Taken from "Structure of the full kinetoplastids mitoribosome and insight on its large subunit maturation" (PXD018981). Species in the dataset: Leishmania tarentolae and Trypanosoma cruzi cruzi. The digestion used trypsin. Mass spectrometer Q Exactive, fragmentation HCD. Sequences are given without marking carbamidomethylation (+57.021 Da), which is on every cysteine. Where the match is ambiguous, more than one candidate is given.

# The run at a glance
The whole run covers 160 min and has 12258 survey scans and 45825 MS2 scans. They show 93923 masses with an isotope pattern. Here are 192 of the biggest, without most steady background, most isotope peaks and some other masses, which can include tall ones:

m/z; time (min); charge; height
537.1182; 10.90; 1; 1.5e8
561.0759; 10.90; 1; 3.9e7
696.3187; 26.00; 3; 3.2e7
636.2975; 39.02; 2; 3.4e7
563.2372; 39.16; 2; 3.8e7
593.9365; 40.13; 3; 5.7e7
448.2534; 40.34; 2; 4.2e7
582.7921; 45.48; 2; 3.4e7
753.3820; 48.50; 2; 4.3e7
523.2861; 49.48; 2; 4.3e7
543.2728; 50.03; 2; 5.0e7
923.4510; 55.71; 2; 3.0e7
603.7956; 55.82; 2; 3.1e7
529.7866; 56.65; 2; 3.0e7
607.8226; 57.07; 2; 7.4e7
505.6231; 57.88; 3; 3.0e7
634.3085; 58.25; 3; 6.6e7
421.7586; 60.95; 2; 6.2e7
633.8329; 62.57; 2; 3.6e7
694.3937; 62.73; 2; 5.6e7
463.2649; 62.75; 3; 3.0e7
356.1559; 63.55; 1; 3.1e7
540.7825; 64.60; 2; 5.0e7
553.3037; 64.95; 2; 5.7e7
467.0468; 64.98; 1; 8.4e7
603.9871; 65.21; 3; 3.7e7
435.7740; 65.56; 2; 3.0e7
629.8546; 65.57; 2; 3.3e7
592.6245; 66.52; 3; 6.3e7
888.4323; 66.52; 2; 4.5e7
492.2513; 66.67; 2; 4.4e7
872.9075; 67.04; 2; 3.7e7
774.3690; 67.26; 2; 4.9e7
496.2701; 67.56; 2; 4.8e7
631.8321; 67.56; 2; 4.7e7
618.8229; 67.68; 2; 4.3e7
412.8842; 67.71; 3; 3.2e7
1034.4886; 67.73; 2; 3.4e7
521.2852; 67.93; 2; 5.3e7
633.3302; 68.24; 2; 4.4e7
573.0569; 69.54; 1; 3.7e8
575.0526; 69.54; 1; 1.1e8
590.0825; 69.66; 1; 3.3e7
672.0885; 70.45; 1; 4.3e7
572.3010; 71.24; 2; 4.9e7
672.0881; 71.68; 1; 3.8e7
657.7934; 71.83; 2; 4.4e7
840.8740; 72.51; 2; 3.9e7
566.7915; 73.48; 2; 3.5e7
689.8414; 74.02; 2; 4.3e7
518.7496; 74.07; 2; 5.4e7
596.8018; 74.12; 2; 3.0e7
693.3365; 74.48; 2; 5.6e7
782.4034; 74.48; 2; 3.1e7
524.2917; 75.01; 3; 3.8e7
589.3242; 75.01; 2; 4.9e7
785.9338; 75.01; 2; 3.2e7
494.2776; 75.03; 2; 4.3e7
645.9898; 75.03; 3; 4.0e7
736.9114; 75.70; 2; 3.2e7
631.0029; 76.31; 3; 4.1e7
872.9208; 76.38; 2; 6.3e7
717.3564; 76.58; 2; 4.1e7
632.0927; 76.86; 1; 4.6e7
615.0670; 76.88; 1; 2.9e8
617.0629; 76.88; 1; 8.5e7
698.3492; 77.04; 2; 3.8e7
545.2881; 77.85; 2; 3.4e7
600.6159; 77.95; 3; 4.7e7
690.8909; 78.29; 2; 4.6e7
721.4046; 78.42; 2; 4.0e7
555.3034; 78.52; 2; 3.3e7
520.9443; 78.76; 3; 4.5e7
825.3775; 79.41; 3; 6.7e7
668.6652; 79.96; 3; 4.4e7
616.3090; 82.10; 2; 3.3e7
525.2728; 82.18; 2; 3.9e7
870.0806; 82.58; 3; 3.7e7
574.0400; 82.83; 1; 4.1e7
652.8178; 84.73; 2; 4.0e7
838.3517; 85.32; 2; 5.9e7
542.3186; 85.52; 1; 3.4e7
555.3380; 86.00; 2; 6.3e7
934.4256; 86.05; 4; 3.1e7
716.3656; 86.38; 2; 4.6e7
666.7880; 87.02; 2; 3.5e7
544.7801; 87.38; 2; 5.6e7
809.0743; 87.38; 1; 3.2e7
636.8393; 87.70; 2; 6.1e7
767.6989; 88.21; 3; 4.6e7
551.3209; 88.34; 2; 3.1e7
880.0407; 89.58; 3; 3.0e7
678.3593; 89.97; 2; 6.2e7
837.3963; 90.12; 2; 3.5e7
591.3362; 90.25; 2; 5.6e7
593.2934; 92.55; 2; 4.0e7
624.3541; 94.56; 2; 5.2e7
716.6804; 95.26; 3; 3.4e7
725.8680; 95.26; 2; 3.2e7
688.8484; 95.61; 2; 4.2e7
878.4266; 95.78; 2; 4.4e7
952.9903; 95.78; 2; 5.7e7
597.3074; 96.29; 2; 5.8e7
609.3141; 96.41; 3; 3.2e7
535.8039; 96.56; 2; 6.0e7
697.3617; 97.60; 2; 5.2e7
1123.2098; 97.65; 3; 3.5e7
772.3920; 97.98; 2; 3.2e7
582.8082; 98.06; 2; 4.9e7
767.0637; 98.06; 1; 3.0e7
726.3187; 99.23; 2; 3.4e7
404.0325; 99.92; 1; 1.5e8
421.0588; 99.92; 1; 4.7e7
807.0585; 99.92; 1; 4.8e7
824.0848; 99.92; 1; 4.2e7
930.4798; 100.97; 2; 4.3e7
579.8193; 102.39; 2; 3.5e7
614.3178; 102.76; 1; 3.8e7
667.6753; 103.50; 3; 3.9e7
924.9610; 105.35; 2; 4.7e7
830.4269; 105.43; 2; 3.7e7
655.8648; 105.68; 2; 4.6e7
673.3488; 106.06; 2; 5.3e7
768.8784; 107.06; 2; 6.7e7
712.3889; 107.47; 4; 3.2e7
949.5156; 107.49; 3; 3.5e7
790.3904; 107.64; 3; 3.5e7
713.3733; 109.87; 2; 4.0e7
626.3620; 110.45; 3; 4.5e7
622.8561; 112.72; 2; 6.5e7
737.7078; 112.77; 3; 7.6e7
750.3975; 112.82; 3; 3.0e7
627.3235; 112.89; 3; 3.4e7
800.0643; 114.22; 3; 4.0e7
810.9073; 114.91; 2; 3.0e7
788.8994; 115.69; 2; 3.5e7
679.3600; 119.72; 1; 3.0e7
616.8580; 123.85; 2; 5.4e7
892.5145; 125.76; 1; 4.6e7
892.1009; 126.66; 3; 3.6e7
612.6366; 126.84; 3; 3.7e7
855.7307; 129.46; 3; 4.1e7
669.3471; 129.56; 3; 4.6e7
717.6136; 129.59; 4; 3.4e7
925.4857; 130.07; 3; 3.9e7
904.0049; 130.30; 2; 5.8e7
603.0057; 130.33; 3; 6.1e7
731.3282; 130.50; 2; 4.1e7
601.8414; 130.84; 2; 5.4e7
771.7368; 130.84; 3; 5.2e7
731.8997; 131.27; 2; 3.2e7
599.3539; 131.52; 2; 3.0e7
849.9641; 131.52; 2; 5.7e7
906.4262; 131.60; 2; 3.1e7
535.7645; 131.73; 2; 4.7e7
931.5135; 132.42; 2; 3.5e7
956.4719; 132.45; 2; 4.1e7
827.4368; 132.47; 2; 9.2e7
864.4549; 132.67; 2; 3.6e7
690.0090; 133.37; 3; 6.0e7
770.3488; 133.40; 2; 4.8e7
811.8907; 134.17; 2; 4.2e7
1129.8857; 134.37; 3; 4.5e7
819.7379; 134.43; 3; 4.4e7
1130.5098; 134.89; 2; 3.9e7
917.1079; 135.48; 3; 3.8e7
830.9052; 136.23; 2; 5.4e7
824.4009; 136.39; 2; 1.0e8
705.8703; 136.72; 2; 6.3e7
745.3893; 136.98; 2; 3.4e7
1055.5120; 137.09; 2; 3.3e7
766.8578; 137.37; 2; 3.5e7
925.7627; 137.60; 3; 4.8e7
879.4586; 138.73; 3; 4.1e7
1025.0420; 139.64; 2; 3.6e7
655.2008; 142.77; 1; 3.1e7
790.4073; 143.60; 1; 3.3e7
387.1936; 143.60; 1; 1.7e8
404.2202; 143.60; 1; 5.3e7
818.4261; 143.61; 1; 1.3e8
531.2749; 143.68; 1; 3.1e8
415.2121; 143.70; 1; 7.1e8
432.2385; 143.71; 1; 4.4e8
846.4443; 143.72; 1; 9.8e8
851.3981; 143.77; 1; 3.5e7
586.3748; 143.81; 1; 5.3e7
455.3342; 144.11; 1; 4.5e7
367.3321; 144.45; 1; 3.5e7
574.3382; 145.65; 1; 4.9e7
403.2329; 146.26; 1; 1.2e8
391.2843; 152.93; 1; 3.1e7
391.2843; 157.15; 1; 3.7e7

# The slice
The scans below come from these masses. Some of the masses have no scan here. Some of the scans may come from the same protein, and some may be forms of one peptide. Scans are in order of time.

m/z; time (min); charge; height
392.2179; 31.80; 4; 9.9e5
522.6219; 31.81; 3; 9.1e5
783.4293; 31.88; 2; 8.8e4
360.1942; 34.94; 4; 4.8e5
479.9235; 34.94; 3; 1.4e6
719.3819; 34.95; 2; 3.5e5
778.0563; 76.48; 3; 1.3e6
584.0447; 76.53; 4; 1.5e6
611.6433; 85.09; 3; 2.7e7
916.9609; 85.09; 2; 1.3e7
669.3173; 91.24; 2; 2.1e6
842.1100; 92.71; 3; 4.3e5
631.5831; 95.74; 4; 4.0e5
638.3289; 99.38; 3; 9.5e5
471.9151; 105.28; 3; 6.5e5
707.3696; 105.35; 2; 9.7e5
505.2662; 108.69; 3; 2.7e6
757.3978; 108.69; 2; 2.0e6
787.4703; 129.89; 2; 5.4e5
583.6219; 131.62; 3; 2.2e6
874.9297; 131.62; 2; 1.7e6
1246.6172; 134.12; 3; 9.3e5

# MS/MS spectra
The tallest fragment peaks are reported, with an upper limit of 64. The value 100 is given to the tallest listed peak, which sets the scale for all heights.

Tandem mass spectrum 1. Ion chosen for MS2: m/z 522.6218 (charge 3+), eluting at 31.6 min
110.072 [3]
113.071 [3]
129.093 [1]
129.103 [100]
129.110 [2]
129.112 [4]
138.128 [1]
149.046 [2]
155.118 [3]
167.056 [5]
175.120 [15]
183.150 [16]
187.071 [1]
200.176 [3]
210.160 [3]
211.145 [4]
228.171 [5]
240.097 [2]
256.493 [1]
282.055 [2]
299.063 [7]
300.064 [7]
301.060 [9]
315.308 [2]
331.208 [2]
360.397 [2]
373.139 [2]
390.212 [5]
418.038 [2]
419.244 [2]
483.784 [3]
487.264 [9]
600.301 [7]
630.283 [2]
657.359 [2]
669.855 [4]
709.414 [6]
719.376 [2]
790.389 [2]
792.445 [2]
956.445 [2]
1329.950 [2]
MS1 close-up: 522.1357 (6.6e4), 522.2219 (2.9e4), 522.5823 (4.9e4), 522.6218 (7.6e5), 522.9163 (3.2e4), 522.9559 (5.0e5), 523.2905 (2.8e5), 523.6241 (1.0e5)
Fragment annotation:
| m/z | ion |
|---|---|
| 110.07 | immonium H |
| 129.11 | immonium R |
| 175.12 | y1 |
| 200.18 | a2 |
| 210.16 | b2-H2O |
| 211.15 | b2-NH3 |
| 228.17 | b2 |
| 331.21 | y3 |
| 373.14 | internal AGED |
| 483.78 | y8²⁺ |
| 600.30 | b6 |
| 669.86 | y12²⁺ |
| 709.41 | y6 |
| 719.38 | y13²⁺ |
Possible peptides:
  KVAGEDTRHQIGVR 0.90
Source protein: Ribosomal protein S9 (LtaPh_2314400, A0A640KID9)

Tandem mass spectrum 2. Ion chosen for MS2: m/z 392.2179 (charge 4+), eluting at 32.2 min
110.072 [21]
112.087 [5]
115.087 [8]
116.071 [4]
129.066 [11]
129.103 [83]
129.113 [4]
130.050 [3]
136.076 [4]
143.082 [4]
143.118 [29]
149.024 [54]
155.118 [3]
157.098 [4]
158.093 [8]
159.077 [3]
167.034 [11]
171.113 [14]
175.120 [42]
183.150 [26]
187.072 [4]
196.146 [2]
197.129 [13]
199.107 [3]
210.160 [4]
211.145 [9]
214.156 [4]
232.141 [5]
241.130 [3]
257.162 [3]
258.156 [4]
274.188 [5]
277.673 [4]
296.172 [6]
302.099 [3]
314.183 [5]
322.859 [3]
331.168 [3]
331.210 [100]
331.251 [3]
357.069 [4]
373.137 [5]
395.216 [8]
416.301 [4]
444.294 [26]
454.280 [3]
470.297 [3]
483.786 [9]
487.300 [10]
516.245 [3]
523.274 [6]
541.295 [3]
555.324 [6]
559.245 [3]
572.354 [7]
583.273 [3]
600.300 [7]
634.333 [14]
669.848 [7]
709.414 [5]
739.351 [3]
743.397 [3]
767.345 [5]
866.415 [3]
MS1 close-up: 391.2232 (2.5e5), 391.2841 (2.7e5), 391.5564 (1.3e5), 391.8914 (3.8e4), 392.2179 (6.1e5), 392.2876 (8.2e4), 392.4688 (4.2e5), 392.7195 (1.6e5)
Same neutral mass as scan 1, at another charge. Recurring here: scan 1's b6, y1, y3, y6, y8²⁺ and y12²⁺.
Fragment annotation:
| m/z | ion |
|---|---|
| 110.07 | immonium H |
| 112.09 | immonium R-NH3 |
| 129.07 | internal AG |
| 129.10 | internal GV-CO |
| 129.11 | immonium R |
| 143.12 | internal VA-CO |
| 157.10 | internal GV |
| 158.09 | y1-NH3 |
| 159.08 | internal GE-CO |
| 171.11 | internal VA |
| 175.12 | y1 |
| 187.07 | internal GE |
| 210.16 | b2-H2O |
| 211.15 | b2-NH3 |
| 257.16 | y2-NH3 |
| 258.16 | internal TR |
| 274.19 | y2 |
| 302.10 | internal GED |
| 314.18 | y3-NH3 |
| 322.86 | y8³⁺ |
| 331.21 | y3 |
| 373.14 | internal AGED |
| 395.22 | internal TRH |
| 444.29 | y4 |
| 483.79 | y8²⁺ |
| 523.27 | internal TRHQ |
| 541.30 | y9²⁺ |
| 555.32 | y5-NH3 |
| 572.35 | y5 |
| 583.27 | b6-NH3 |
| 600.30 | b6 |
| 634.33 | y11²⁺ |
| 669.85 | y12²⁺ |
| 709.41 | y6 |
Possible peptides:
  KVAGEDTRHQIGVR 0.99
Source protein: Ribosomal protein S9 (LtaPh_2314400, A0A640KID9)

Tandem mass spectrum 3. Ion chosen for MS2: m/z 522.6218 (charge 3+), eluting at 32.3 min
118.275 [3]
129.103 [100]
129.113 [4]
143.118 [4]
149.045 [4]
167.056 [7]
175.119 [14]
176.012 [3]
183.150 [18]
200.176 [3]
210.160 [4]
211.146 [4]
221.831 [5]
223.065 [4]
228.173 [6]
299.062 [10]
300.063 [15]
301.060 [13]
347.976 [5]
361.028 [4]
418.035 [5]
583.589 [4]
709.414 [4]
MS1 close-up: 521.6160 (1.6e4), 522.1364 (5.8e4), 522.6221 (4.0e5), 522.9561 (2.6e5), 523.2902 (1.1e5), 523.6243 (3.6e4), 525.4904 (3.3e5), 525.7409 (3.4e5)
Same precursor as scan 1. Shared peaks include scan 1's b2, y1 and y6.
Fragment annotation:
| m/z | ion |
|---|---|
| 129.11 | immonium R |
| 175.12 | y1 |
| 200.18 | a2 |
| 210.16 | b2-H2O |
| 211.15 | b2-NH3 |
| 228.17 | b2 |
| 709.41 | y6 |
Possible peptides:
  KVAGEDTRHQIGVR 0.60
  something unlisted 0.40
Source protein: Ribosomal protein S9 (LtaPh_2314400, A0A640KID9), if the peptide is right

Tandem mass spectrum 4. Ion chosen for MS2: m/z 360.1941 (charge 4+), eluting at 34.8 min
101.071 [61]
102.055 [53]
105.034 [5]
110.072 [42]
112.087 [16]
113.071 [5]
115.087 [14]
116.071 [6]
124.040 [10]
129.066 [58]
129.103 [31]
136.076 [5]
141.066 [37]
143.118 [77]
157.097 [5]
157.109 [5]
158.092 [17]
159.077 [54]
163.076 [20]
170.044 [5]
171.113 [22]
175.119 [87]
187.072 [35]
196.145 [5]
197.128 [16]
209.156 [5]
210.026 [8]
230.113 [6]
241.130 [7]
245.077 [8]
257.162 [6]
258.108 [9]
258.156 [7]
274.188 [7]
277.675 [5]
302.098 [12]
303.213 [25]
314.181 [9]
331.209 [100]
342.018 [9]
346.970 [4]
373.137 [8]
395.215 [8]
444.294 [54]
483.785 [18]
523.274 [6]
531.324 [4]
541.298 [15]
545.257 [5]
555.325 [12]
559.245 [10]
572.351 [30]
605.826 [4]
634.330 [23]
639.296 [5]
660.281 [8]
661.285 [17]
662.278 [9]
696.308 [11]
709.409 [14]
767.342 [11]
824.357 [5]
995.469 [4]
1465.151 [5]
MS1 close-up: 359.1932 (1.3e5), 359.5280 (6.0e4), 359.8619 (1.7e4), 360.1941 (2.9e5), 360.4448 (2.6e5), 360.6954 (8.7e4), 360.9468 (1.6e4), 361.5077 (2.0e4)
Relative to scan 2, the neutral mass is about 128.10 Da lighter. Shared peaks include scan 2's y2, y3, y4, y5, y6, y8²⁺, y9²⁺ and y11²⁺.
Fragment annotation:
| m/z | ion |
|---|---|
| 101.07 | immonium Q |
| 102.06 | immonium E |
| 110.07 | immonium H |
| 112.09 | immonium R-NH3 |
| 129.07 | internal AG |
| 129.10 | internal GV-CO |
| 143.12 | a2 |
| 157.10 | internal GV |
| 157.11 | y1-H2O |
| 158.09 | y1-NH3 |
| 159.08 | internal GE-CO |
| 171.11 | b2 |
| 175.12 | y1 |
| 187.07 | internal GE |
| 245.08 | internal ED |
| 257.16 | y2-NH3 |
| 258.11 | internal AGE |
| 258.16 | internal TR |
| 274.19 | y2 |
| 302.10 | internal GED |
| 314.18 | y3-NH3 |
| 331.21 | y3 |
| 373.14 | internal AGED |
| 395.22 | internal TRH |
| 444.29 | y4 |
| 483.79 | y8²⁺ |
| 523.27 | internal TRHQ |
| 541.30 | y9²⁺ |
| 555.33 | y5-NH3 |
| 572.35 | y5 |
| 634.33 | y11²⁺ |
| 709.41 | y6 |
Possible peptides:
  VAGEDTRHQIGVR 0.99
Source protein: Ribosomal protein S9 (LtaPh_2314400, A0A640KID9)

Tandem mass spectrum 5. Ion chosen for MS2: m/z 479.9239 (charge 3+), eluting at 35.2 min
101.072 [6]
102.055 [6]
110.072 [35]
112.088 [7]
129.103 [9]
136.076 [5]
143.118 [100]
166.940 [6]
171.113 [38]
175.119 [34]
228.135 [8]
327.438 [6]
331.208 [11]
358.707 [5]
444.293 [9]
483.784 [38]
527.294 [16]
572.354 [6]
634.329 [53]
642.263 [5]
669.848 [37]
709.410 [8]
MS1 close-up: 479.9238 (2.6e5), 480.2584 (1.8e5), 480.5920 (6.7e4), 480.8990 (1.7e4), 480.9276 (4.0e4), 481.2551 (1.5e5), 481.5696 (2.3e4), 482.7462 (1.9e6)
Same neutral mass as scan 4, in a different charge state and at about the same time. Shared peaks include that scan's b2, y1, y3, y4, y5, y6, y8²⁺ and y11²⁺.
Fragment annotation:
| m/z | ion |
|---|---|
| 101.07 | immonium Q |
| 102.06 | immonium E |
| 110.07 | immonium H |
| 112.09 | immonium R-NH3 |
| 143.12 | a2 |
| 171.11 | b2 |
| 175.12 | y1 |
| 228.14 | b3 |
| 331.21 | y3 |
| 444.29 | y4 |
| 483.78 | y8²⁺ |
| 572.35 | y5 |
| 634.33 | y11²⁺ |
| 669.85 | y12²⁺ |
| 709.41 | y6 |
Possible peptides:
  VAGEDTRHQIGVR 0.99
Source protein: Ribosomal protein S9 (LtaPh_2314400, A0A640KID9)

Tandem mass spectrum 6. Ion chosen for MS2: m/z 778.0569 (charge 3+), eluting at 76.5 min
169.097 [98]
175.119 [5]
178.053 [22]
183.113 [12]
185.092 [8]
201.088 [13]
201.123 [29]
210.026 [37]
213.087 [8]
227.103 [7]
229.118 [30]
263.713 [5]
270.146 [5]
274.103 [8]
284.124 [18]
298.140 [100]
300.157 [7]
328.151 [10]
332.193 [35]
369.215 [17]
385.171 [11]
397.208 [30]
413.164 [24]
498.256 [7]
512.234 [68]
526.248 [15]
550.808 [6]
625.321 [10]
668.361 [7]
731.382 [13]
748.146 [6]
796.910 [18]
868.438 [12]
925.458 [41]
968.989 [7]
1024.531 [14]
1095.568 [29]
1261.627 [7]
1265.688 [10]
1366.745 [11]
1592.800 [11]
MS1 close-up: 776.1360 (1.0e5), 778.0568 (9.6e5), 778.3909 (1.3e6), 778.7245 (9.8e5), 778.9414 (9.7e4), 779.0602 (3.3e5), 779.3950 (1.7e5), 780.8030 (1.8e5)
Fragment annotation:
| m/z | ion |
|---|---|
| 201.12 | a2 |
| 229.12 | b2 |
| 284.12 | internal DPA |
| 298.14 | internal PAE |
| 300.16 | internal AEV |
| 328.15 | internal PET |
| 332.19 | y3 |
| 369.22 | a4 |
| 385.17 | internal PETG |
| 397.21 | b4 |
| 413.16 | internal DPAE |
| 498.26 | a5 |
| 512.23 | internal PAEVD |
| 526.25 | b5 |
| 625.32 | b6 |
| 731.38 | y7 |
| 796.91 | y16²⁺ |
| 868.44 | y8 |
| 925.46 | y9 |
| 1024.53 | y10 |
| 1095.57 | y11 |
| 1265.69 | y13 |
| 1592.80 | y16 |
Possible peptides:
  IDPAEVDPETGIAVGHGRADGQK 0.99
Source protein: Ribosomal protein S9 (LtaPh_2314400, A0A640KID9)

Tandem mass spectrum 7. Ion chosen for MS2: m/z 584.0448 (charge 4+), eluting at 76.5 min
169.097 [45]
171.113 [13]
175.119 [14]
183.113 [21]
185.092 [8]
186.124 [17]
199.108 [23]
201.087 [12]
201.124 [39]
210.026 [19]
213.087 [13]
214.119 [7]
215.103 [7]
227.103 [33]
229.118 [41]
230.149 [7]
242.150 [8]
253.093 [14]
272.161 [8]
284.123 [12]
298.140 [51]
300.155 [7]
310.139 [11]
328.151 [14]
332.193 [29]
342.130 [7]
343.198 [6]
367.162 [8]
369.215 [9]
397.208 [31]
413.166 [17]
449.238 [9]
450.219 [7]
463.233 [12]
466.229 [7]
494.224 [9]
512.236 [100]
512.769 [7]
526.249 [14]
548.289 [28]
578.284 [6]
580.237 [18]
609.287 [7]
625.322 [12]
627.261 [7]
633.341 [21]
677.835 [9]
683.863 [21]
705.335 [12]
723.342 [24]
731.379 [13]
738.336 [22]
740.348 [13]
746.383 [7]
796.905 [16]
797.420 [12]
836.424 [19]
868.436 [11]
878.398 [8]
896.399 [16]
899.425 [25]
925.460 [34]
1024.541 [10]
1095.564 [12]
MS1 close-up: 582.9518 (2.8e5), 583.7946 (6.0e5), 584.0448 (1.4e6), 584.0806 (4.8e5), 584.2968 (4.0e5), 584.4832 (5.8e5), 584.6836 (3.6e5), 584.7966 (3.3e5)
Fragment annotation:
| m/z | ion |
|---|---|
| 201.12 | a2 |
| 229.12 | b2 |
| 242.15 | internal GIA |
| 272.16 | internal TGI |
| 284.12 | internal DPA |
| 298.14 | internal PAE |
| 300.16 | internal AEV |
| 310.14 | internal PET-H2O |
| 328.15 | internal PET |
| 332.19 | y3 |
| 342.13 | internal DPE |
| 343.20 | internal TGIA |
| 369.22 | a4 |
| 397.21 | b4 |
| 413.17 | internal DPAE |
| 463.23 | y9²⁺ |
| 512.24 | internal PAEVD |
| 512.77 | y10²⁺ |
| 526.25 | b5 |
| 548.29 | y11²⁺ |
| 609.29 | internal PAEVDP |
| 625.32 | b6 |
| 633.34 | y13²⁺ |
| 683.86 | y14²⁺ |
| 731.38 | y7 |
| 740.35 | b7 |
| 796.91 | y16²⁺ |
| 868.44 | y8 |
| 925.46 | y9 |
| 1024.54 | y10 |
| 1095.56 | y11 |
Possible peptides:
  IDPAEVDPETGIAVGHGRADGQK via the M+1 peak 0.99
Source protein: Ribosomal protein S9 (LtaPh_2314400, A0A640KID9)

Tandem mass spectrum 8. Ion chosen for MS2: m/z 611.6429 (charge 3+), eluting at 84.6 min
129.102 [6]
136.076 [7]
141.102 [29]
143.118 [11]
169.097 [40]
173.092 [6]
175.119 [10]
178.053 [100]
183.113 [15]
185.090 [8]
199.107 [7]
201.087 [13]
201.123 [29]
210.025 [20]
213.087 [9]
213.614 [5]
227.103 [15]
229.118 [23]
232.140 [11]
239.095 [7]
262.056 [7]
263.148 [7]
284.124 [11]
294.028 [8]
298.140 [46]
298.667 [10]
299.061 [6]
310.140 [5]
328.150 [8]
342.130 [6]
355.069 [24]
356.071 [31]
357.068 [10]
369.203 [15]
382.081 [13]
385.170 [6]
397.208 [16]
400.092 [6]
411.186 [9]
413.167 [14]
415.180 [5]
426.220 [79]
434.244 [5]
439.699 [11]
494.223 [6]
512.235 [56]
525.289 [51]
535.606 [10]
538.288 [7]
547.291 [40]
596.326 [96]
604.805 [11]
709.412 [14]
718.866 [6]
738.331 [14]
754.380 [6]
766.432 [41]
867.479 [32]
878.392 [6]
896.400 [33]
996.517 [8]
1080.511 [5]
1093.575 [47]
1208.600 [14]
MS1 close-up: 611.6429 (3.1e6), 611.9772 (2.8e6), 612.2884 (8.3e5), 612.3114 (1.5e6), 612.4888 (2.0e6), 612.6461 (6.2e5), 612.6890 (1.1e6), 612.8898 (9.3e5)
Against scan 6, this peptide measures about 499.24 Da lighter. The peaks in common include that scan's b2 and b4. Shifted by that mass: scan 6's y7 to 232.14 (y2 here), y8 to 369.20 (y3 here), y9 to 426.22 (y4 here), y10 to 525.29 (y5 here), y11 to 596.33 (y6 here).
Fragment annotation:
| m/z | ion |
|---|---|
| 141.10 | internal PA-CO |
| 169.10 | internal PA |
| 173.09 | internal AE-CO |
| 175.12 | y1 |
| 185.09 | internal DP-CO |
| 199.11 | internal PE-CO |
| 201.09 | internal AE |
| 201.12 | a2 |
| 213.09 | internal DP |
| 213.61 | y4²⁺ |
| 227.10 | internal PE |
| 229.12 | b2 |
| 232.14 | y2 |
| 263.15 | y5²⁺ |
| 284.12 | internal DPA |
| 298.14 | internal PAE |
| 298.67 | y6²⁺ |
| 310.14 | internal PET-H2O |
| 328.15 | internal PET |
| 342.13 | internal DPE |
| 369.20 | y3 |
| 385.17 | internal PETG |
| 397.21 | b4 |
| 413.17 | internal DPAE |
| 415.18 | internal AEVD |
| 426.22 | y4 |
| 434.24 | y9²⁺ |
| 512.24 | internal PAEVD |
| 525.29 | y5 |
| 535.61 | y16³⁺ |
| 538.29 | y11-H2O²⁺ |
| 547.29 | y11²⁺ |
| 596.33 | y6 |
| 604.81 | y12²⁺ |
| 709.41 | y7 |
| 718.87 | y14²⁺ |
| 754.38 | y15²⁺ |
| 766.43 | y8 |
| 867.48 | y9 |
| 996.52 | y10 |
| 1093.58 | y11 |
| 1208.60 | y12 |
Possible peptides:
  IDPAEVDPETGIAVGHGR 0.99
Source protein: Ribosomal protein S9 (LtaPh_2314400, A0A640KID9)

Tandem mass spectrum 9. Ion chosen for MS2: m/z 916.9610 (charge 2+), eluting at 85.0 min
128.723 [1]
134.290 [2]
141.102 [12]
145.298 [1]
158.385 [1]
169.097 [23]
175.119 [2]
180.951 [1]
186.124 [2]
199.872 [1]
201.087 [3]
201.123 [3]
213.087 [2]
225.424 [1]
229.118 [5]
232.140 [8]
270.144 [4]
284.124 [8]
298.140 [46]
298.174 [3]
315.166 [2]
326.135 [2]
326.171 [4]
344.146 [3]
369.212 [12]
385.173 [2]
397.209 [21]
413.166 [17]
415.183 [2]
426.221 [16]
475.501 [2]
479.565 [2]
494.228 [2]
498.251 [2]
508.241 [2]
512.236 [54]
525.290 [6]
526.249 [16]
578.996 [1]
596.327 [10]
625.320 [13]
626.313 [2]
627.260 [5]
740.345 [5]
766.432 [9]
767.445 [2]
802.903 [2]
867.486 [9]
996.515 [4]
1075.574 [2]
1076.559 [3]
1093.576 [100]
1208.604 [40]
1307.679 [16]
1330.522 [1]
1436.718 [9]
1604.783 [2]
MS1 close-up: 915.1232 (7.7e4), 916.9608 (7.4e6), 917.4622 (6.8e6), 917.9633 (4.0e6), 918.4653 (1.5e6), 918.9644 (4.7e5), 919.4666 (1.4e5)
Same neutral mass as scan 8, at another charge and at about the same time. Recurring here: scan 8's y4, y5, y6, y8, y9, y10, y11 and y12.
Fragment annotation:
| m/z | ion |
|---|---|
| 141.10 | internal PA-CO |
| 169.10 | internal PA |
| 175.12 | y1 |
| 201.09 | internal AE |
| 201.12 | a2 |
| 213.09 | internal DP |
| 229.12 | b2 |
| 232.14 | y2 |
| 284.12 | internal DPA |
| 298.14 | internal PAE |
| 298.17 | a3 |
| 326.14 | internal EVD-H2O |
| 326.17 | b3 |
| 344.15 | internal EVD |
| 369.21 | a4 |
| 385.17 | internal PETG |
| 397.21 | b4 |
| 413.17 | internal DPAE |
| 415.18 | internal AEVD |
| 426.22 | y4 |
| 508.24 | b5-H2O |
| 512.24 | internal PAEVD |
| 525.29 | y5 |
| 526.25 | b5 |
| 596.33 | y6 |
| 625.32 | b6 |
| 740.35 | b7 |
| 766.43 | y8 |
| 802.90 | y16²⁺ |
| 867.49 | y9 |
| 996.52 | y10 |
| 1075.57 | y11-H2O |
| 1076.56 | y11-NH3 |
| 1093.58 | y11 |
| 1208.60 | y12 |
| 1307.68 | y13 |
| 1436.72 | y14 |
| 1604.78 | y16 |
Possible peptides:
  IDPAEVDPETGIAVGHGR 0.99
Source protein: Ribosomal protein S9 (LtaPh_2314400, A0A640KID9)

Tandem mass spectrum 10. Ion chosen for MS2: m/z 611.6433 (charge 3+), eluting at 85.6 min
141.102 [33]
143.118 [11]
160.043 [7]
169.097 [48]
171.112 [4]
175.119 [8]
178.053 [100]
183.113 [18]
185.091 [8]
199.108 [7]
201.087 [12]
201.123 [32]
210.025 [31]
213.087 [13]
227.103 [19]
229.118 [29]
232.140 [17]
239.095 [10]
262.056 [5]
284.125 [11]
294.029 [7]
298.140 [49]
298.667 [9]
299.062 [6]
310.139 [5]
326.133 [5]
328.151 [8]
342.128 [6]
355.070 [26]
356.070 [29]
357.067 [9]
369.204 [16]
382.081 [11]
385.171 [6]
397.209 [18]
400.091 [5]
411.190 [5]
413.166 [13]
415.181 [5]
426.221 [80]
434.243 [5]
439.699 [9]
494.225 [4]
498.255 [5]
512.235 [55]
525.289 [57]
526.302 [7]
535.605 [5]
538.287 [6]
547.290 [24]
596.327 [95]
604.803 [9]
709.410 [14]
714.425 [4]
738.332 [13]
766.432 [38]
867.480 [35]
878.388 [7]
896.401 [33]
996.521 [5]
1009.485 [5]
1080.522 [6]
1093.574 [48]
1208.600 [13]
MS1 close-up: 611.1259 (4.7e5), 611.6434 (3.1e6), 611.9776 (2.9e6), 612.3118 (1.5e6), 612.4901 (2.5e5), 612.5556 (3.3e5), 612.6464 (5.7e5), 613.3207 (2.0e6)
Same neutral mass as scan 9, at another charge. Shared peaks include scan 9's y4, y5, y6, y8, y9, y10, y11 and y12.
Fragment annotation:
| m/z | ion |
|---|---|
| 141.10 | internal PA-CO |
| 143.12 | internal GI-CO |
| 169.10 | internal PA |
| 171.11 | internal GI |
| 175.12 | y1 |
| 185.09 | internal DP-CO |
| 199.11 | internal PE-CO |
| 201.09 | internal AE |
| 201.12 | a2 |
| 213.09 | internal DP |
| 227.10 | internal PE |
| 229.12 | b2 |
| 232.14 | y2 |
| 284.13 | internal DPA |
| 298.14 | internal PAE |
| 298.67 | y6²⁺ |
| 310.14 | internal PET-H2O |
| 328.15 | internal PET |
| 342.13 | internal DPE |
| 385.17 | internal PETG |
| 397.21 | b4 |
| 413.17 | internal DPAE |
| 415.18 | internal AEVD |
| 426.22 | y4 |
| 434.24 | y9²⁺ |
| 498.26 | internal PETGI |
| 512.24 | internal PAEVD |
| 525.29 | y5 |
| 535.61 | y16³⁺ |
| 538.29 | y11-H2O²⁺ |
| 547.29 | y11²⁺ |
| 596.33 | y6 |
| 604.80 | y12²⁺ |
| 709.41 | y7 |
| 766.43 | y8 |
| 867.48 | y9 |
| 996.52 | y10 |
| 1093.57 | y11 |
| 1208.60 | y12 |
Possible peptides:
  IDPAEVDPETGIAVGHGR 0.99
Source protein: Ribosomal protein S9 (LtaPh_2314400, A0A640KID9)

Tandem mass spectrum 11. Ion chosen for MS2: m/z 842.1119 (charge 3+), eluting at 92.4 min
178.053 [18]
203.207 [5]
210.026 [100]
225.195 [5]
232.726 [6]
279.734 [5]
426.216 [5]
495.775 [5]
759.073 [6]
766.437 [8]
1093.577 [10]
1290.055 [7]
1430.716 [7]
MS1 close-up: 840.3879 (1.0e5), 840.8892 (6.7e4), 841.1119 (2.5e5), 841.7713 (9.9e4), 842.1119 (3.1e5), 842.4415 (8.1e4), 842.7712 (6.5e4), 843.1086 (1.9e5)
Fragment annotation:
| m/z | ion |
|---|---|
| 426.22 | y4 |
| 766.44 | y8 |
| 1093.58 | y11 |
| 1430.72 | b13 |
Possible peptides:
  HQIGVRIDPAEVDPETGIAVGHGR via the M+1 peak 0.40
  something unlisted 0.60
Source protein: Ribosomal protein S9 (LtaPh_2314400, A0A640KID9), if the peptide is right

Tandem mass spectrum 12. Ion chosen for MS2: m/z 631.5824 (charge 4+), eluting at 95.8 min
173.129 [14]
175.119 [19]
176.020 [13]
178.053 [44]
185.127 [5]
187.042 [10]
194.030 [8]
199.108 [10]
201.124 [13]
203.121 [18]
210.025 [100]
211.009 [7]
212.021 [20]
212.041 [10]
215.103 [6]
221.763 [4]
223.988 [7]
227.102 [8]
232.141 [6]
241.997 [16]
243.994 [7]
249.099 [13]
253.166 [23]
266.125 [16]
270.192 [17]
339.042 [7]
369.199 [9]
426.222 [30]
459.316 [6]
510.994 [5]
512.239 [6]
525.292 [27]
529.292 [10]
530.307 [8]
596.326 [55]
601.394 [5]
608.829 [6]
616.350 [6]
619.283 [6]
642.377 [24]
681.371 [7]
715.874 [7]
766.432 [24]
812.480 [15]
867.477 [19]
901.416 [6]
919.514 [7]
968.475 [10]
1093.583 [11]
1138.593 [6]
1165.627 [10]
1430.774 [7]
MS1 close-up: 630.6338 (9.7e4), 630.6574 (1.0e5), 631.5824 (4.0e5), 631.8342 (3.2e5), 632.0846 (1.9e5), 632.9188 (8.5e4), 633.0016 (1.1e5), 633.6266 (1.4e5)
Against scan 10, the neutral mass is about 690.39 Da heavier. Recurring here: scan 10's y1, y2, y4, y5, y6, y8, y9 and y11. Moved by the same mass: that scan's b2 to 919.51 (b8 here).
Fragment annotation:
| m/z | ion |
|---|---|
| 175.12 | y1 |
| 232.14 | y2 |
| 249.10 | b2-NH3 |
| 266.13 | b2 |
| 369.20 | y3 |
| 426.22 | y4 |
| 512.24 | internal PAEVD |
| 525.29 | y5 |
| 596.33 | y6 |
| 608.83 | b11²⁺ |
| 715.87 | b13²⁺ |
| 766.43 | y8 |
| 867.48 | y9 |
| 919.51 | b8 |
| 1093.58 | y11 |
Possible peptides:
  HQIGVRIDPAEVDPETGIAVGHGR 0.99
Source protein: Ribosomal protein S9 (LtaPh_2314400, A0A640KID9)

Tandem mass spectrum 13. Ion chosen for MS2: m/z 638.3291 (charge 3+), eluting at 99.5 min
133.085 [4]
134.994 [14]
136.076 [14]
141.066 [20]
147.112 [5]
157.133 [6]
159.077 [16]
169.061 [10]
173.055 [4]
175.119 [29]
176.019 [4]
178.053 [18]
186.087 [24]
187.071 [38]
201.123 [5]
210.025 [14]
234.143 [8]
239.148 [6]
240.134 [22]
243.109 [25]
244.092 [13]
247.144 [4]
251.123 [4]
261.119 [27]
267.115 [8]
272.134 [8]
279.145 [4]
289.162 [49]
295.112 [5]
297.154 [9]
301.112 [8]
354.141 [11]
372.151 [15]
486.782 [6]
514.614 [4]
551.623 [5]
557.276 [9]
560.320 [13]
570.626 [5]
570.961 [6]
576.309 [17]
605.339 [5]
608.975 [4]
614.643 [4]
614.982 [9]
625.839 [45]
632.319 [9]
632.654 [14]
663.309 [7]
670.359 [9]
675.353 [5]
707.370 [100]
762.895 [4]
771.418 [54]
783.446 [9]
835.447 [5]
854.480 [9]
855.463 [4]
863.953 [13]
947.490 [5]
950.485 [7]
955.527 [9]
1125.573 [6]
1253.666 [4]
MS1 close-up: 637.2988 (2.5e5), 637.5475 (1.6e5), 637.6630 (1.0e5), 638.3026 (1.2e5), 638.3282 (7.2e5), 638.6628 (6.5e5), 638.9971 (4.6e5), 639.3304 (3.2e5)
Fragment annotation:
| m/z | ion |
|---|---|
| 136.08 | immonium Y |
| 159.08 | a2 |
| 169.06 | b2-H2O |
| 173.06 | internal DG |
| 175.12 | y1 |
| 186.09 | internal GQ |
| 187.07 | b2 |
| 244.09 | b3 |
| 267.12 | internal YM-CO |
| 272.13 | y2-NH3 |
| 279.15 | y4-NH3²⁺ |
| 289.16 | y2 |
| 295.11 | internal YM |
| 301.11 | internal DGQ |
| 354.14 | b4-H2O |
| 372.15 | b4 |
| 486.78 | y8²⁺ |
| 557.28 | y4-NH3 |
| 560.32 | y9²⁺ |
| 576.31 | y14³⁺ |
| 625.84 | y10²⁺ |
| 632.32 | precursor-H2O³⁺ |
| 632.65 | precursor-NH3³⁺ |
| 663.31 | b6 |
| 670.36 | y5-NH3 |
| 707.37 | y11²⁺ |
| 771.42 | y12²⁺ |
| 783.45 | y6-NH3 |
| 835.45 | y13²⁺ |
| 854.48 | y7-NH3 |
| 863.95 | y14²⁺ |
| 955.53 | y8-NH3 |
Possible peptides:
  ADGQKYMFTALIRENR 0.99
Source protein: Ribosomal protein S9 (LtaPh_2314400, A0A640KID9)

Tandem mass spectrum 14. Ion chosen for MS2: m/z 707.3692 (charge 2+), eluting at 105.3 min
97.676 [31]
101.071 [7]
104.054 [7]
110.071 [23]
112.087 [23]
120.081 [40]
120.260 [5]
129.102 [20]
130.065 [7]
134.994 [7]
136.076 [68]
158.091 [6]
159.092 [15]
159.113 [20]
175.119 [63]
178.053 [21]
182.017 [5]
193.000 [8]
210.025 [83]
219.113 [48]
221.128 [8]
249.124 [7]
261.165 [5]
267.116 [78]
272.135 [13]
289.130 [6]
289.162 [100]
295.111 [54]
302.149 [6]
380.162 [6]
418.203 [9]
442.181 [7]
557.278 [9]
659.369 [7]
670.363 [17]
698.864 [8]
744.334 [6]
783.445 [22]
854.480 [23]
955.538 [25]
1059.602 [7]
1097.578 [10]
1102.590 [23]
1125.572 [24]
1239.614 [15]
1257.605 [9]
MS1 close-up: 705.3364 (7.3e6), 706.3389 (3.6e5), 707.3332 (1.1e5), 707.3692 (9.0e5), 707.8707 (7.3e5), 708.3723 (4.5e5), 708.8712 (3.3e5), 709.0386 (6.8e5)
Fragment annotation:
| m/z | ion |
|---|---|
| 104.05 | immonium M |
| 112.09 | immonium R-NH3 |
| 120.08 | immonium F |
| 136.08 | immonium Y |
| 158.09 | y1-NH3 |
| 175.12 | y1 |
| 221.13 | internal FT-CO |
| 249.12 | internal FT |
| 267.12 | a2 |
| 272.14 | y2-NH3 |
| 289.16 | y2 |
| 295.11 | b2 |
| 380.16 | internal MFT |
| 418.20 | y3 |
| 442.18 | b3 |
| 557.28 | y4-NH3 |
| 670.36 | y5-NH3 |
| 698.86 | precursor-NH3²⁺ |
| 783.45 | y6-NH3 |
| 854.48 | y7-NH3 |
| 955.54 | y8-NH3 |
| 1097.58 | a9 |
| 1102.59 | y9-NH3 |
| 1125.57 | b9 |
| 1239.61 | b10 |
Possible peptides:
  YMFTALIRENR 0.99
Source protein: Ribosomal protein S9 (LtaPh_2314400, A0A640KID9)

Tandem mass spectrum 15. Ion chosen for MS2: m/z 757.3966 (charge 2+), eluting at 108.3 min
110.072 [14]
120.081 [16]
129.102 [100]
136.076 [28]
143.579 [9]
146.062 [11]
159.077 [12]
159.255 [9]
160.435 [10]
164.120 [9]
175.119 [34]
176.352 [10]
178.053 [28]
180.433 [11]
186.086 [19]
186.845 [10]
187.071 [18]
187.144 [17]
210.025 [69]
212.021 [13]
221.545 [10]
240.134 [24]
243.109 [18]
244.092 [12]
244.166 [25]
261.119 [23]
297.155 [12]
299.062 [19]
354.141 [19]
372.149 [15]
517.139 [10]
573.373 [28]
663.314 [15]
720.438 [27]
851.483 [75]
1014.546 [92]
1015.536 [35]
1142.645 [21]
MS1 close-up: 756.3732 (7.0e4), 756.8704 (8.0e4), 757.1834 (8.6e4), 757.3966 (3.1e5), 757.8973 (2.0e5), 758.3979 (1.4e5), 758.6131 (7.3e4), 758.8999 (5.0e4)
Against scan 13, this peptide measures about 399.19 Da lighter. Shared peaks include that scan's b2, b3, b4, b6 and y1.
Fragment annotation:
| m/z | ion |
|---|---|
| 120.08 | immonium F |
| 136.08 | immonium Y |
| 159.08 | a2 |
| 175.12 | y1 |
| 186.09 | internal GQ |
| 187.07 | b2 |
| 244.09 | b3 |
| 354.14 | b4-H2O |
| 372.15 | b4 |
| 573.37 | y5 |
| 663.31 | b6 |
| 720.44 | y6 |
| 851.48 | y7 |
| 1014.55 | y8 |
| 1142.65 | y9 |
Possible peptides:
  ADGQKYMFTALIR 0.99
Source protein: Ribosomal protein S9 (LtaPh_2314400, A0A640KID9)

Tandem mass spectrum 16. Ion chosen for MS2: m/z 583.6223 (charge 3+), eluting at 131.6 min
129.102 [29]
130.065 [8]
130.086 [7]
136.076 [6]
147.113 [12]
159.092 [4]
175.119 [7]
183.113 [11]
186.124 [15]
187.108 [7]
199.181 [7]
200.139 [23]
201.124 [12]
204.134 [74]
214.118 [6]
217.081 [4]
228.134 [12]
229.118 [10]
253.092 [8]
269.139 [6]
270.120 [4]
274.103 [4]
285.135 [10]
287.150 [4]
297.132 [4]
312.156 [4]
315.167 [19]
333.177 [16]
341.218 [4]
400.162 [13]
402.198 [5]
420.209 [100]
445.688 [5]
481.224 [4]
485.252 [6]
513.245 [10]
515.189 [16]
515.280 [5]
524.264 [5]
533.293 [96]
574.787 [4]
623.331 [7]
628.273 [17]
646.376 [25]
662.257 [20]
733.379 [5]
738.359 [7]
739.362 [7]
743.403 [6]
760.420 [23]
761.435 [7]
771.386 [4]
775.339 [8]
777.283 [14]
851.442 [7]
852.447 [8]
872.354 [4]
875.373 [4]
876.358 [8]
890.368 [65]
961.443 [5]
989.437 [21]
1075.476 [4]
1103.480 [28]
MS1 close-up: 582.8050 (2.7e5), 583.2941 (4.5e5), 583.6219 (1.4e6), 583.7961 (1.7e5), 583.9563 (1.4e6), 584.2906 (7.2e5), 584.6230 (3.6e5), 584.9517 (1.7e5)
Fragment annotation:
| m/z | ion |
|---|---|
| 129.10 | y1-H2O |
| 130.09 | y1-NH3 |
| 147.11 | y1 |
| 186.12 | y2-H2O |
| 187.11 | y2-NH3 |
| 200.14 | internal NI-CO |
| 201.12 | a2 |
| 204.13 | y2 |
| 214.12 | internal VN |
| 217.08 | internal SE |
| 228.13 | internal NI |
| 229.12 | b2 |
| 253.09 | internal HD |
| 274.10 | internal SEG |
| 285.14 | internal FH |
| 315.17 | y3-H2O |
| 333.18 | y3 |
| 341.22 | internal NII |
| 400.16 | internal DFH |
| 402.20 | y4-H2O |
| 420.21 | y4 |
| 445.69 | b7²⁺ |
| 485.25 | a4 |
| 513.25 | b4 |
| 515.19 | internal DFHD |
| 515.28 | y5-H2O |
| 533.29 | y5 |
| 628.27 | b5 |
| 646.38 | y6 |
| 760.42 | y7 |
| 775.34 | b6 |
| 872.35 | b7-H2O |
| 890.37 | b7 |
| 961.44 | a8 |
| 989.44 | b8 |
| 1103.48 | b9 |
Possible peptides:
  LDFHDFDVNIISEGK 0.99
Source protein: Ribosomal protein S9 (LtaPh_2314400, A0A640KID9)

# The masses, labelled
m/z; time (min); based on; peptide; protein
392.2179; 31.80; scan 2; KVAGEDTRHQIGVR; Ribosomal protein S9 (A0A640KID9)
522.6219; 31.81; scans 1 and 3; KVAGEDTRHQIGVR; Ribosomal protein S9 (A0A640KID9)
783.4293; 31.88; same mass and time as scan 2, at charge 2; KVAGEDTRHQIGVR; Ribosomal protein S9 (A0A640KID9)
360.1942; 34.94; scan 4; VAGEDTRHQIGVR; Ribosomal protein S9 (A0A640KID9)
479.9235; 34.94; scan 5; VAGEDTRHQIGVR; Ribosomal protein S9 (A0A640KID9)
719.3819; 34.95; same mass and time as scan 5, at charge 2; VAGEDTRHQIGVR; Ribosomal protein S9 (A0A640KID9)
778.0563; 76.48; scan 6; IDPAEVDPETGIAVGHGRADGQK; Ribosomal protein S9 (A0A640KID9)
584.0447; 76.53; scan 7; IDPAEVDPETGIAVGHGRADGQK via the M+1 peak; Ribosomal protein S9 (A0A640KID9)
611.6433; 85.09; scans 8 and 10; IDPAEVDPETGIAVGHGR; Ribosomal protein S9 (A0A640KID9)
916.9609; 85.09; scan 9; IDPAEVDPETGIAVGHGR; Ribosomal protein S9 (A0A640KID9)
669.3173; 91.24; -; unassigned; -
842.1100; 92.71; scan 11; HQIGVRIDPAEVDPETGIAVGHGR via the M+1 peak (only a guess); Ribosomal protein S9 (A0A640KID9), if the peptide is right
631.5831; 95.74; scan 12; HQIGVRIDPAEVDPETGIAVGHGR; Ribosomal protein S9 (A0A640KID9)
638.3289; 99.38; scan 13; ADGQKYMFTALIRENR; Ribosomal protein S9 (A0A640KID9)
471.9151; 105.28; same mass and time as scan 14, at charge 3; YMFTALIRENR; Ribosomal protein S9 (A0A640KID9)
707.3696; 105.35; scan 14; YMFTALIRENR; Ribosomal protein S9 (A0A640KID9)
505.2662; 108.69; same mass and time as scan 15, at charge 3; ADGQKYMFTALIR; Ribosomal protein S9 (A0A640KID9)
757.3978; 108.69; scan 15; ADGQKYMFTALIR; Ribosomal protein S9 (A0A640KID9)
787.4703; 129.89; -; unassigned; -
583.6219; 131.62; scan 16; LDFHDFDVNIISEGK; Ribosomal protein S9 (A0A640KID9)
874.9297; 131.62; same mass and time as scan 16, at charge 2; LDFHDFDVNIISEGK; Ribosomal protein S9 (A0A640KID9)
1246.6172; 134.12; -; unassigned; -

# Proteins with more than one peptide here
- Scans 1, 2, 4, 5, 6, 7, 8, 9, 10, 12, 13, 14, 15 and 16: 9 peptides of Ribosomal protein S9 (LtaPh_2314400, A0A640KID9). These scans cover residues 278-325 and 361-375 of its 441 residues. Scans 3 and 11 may belong here too.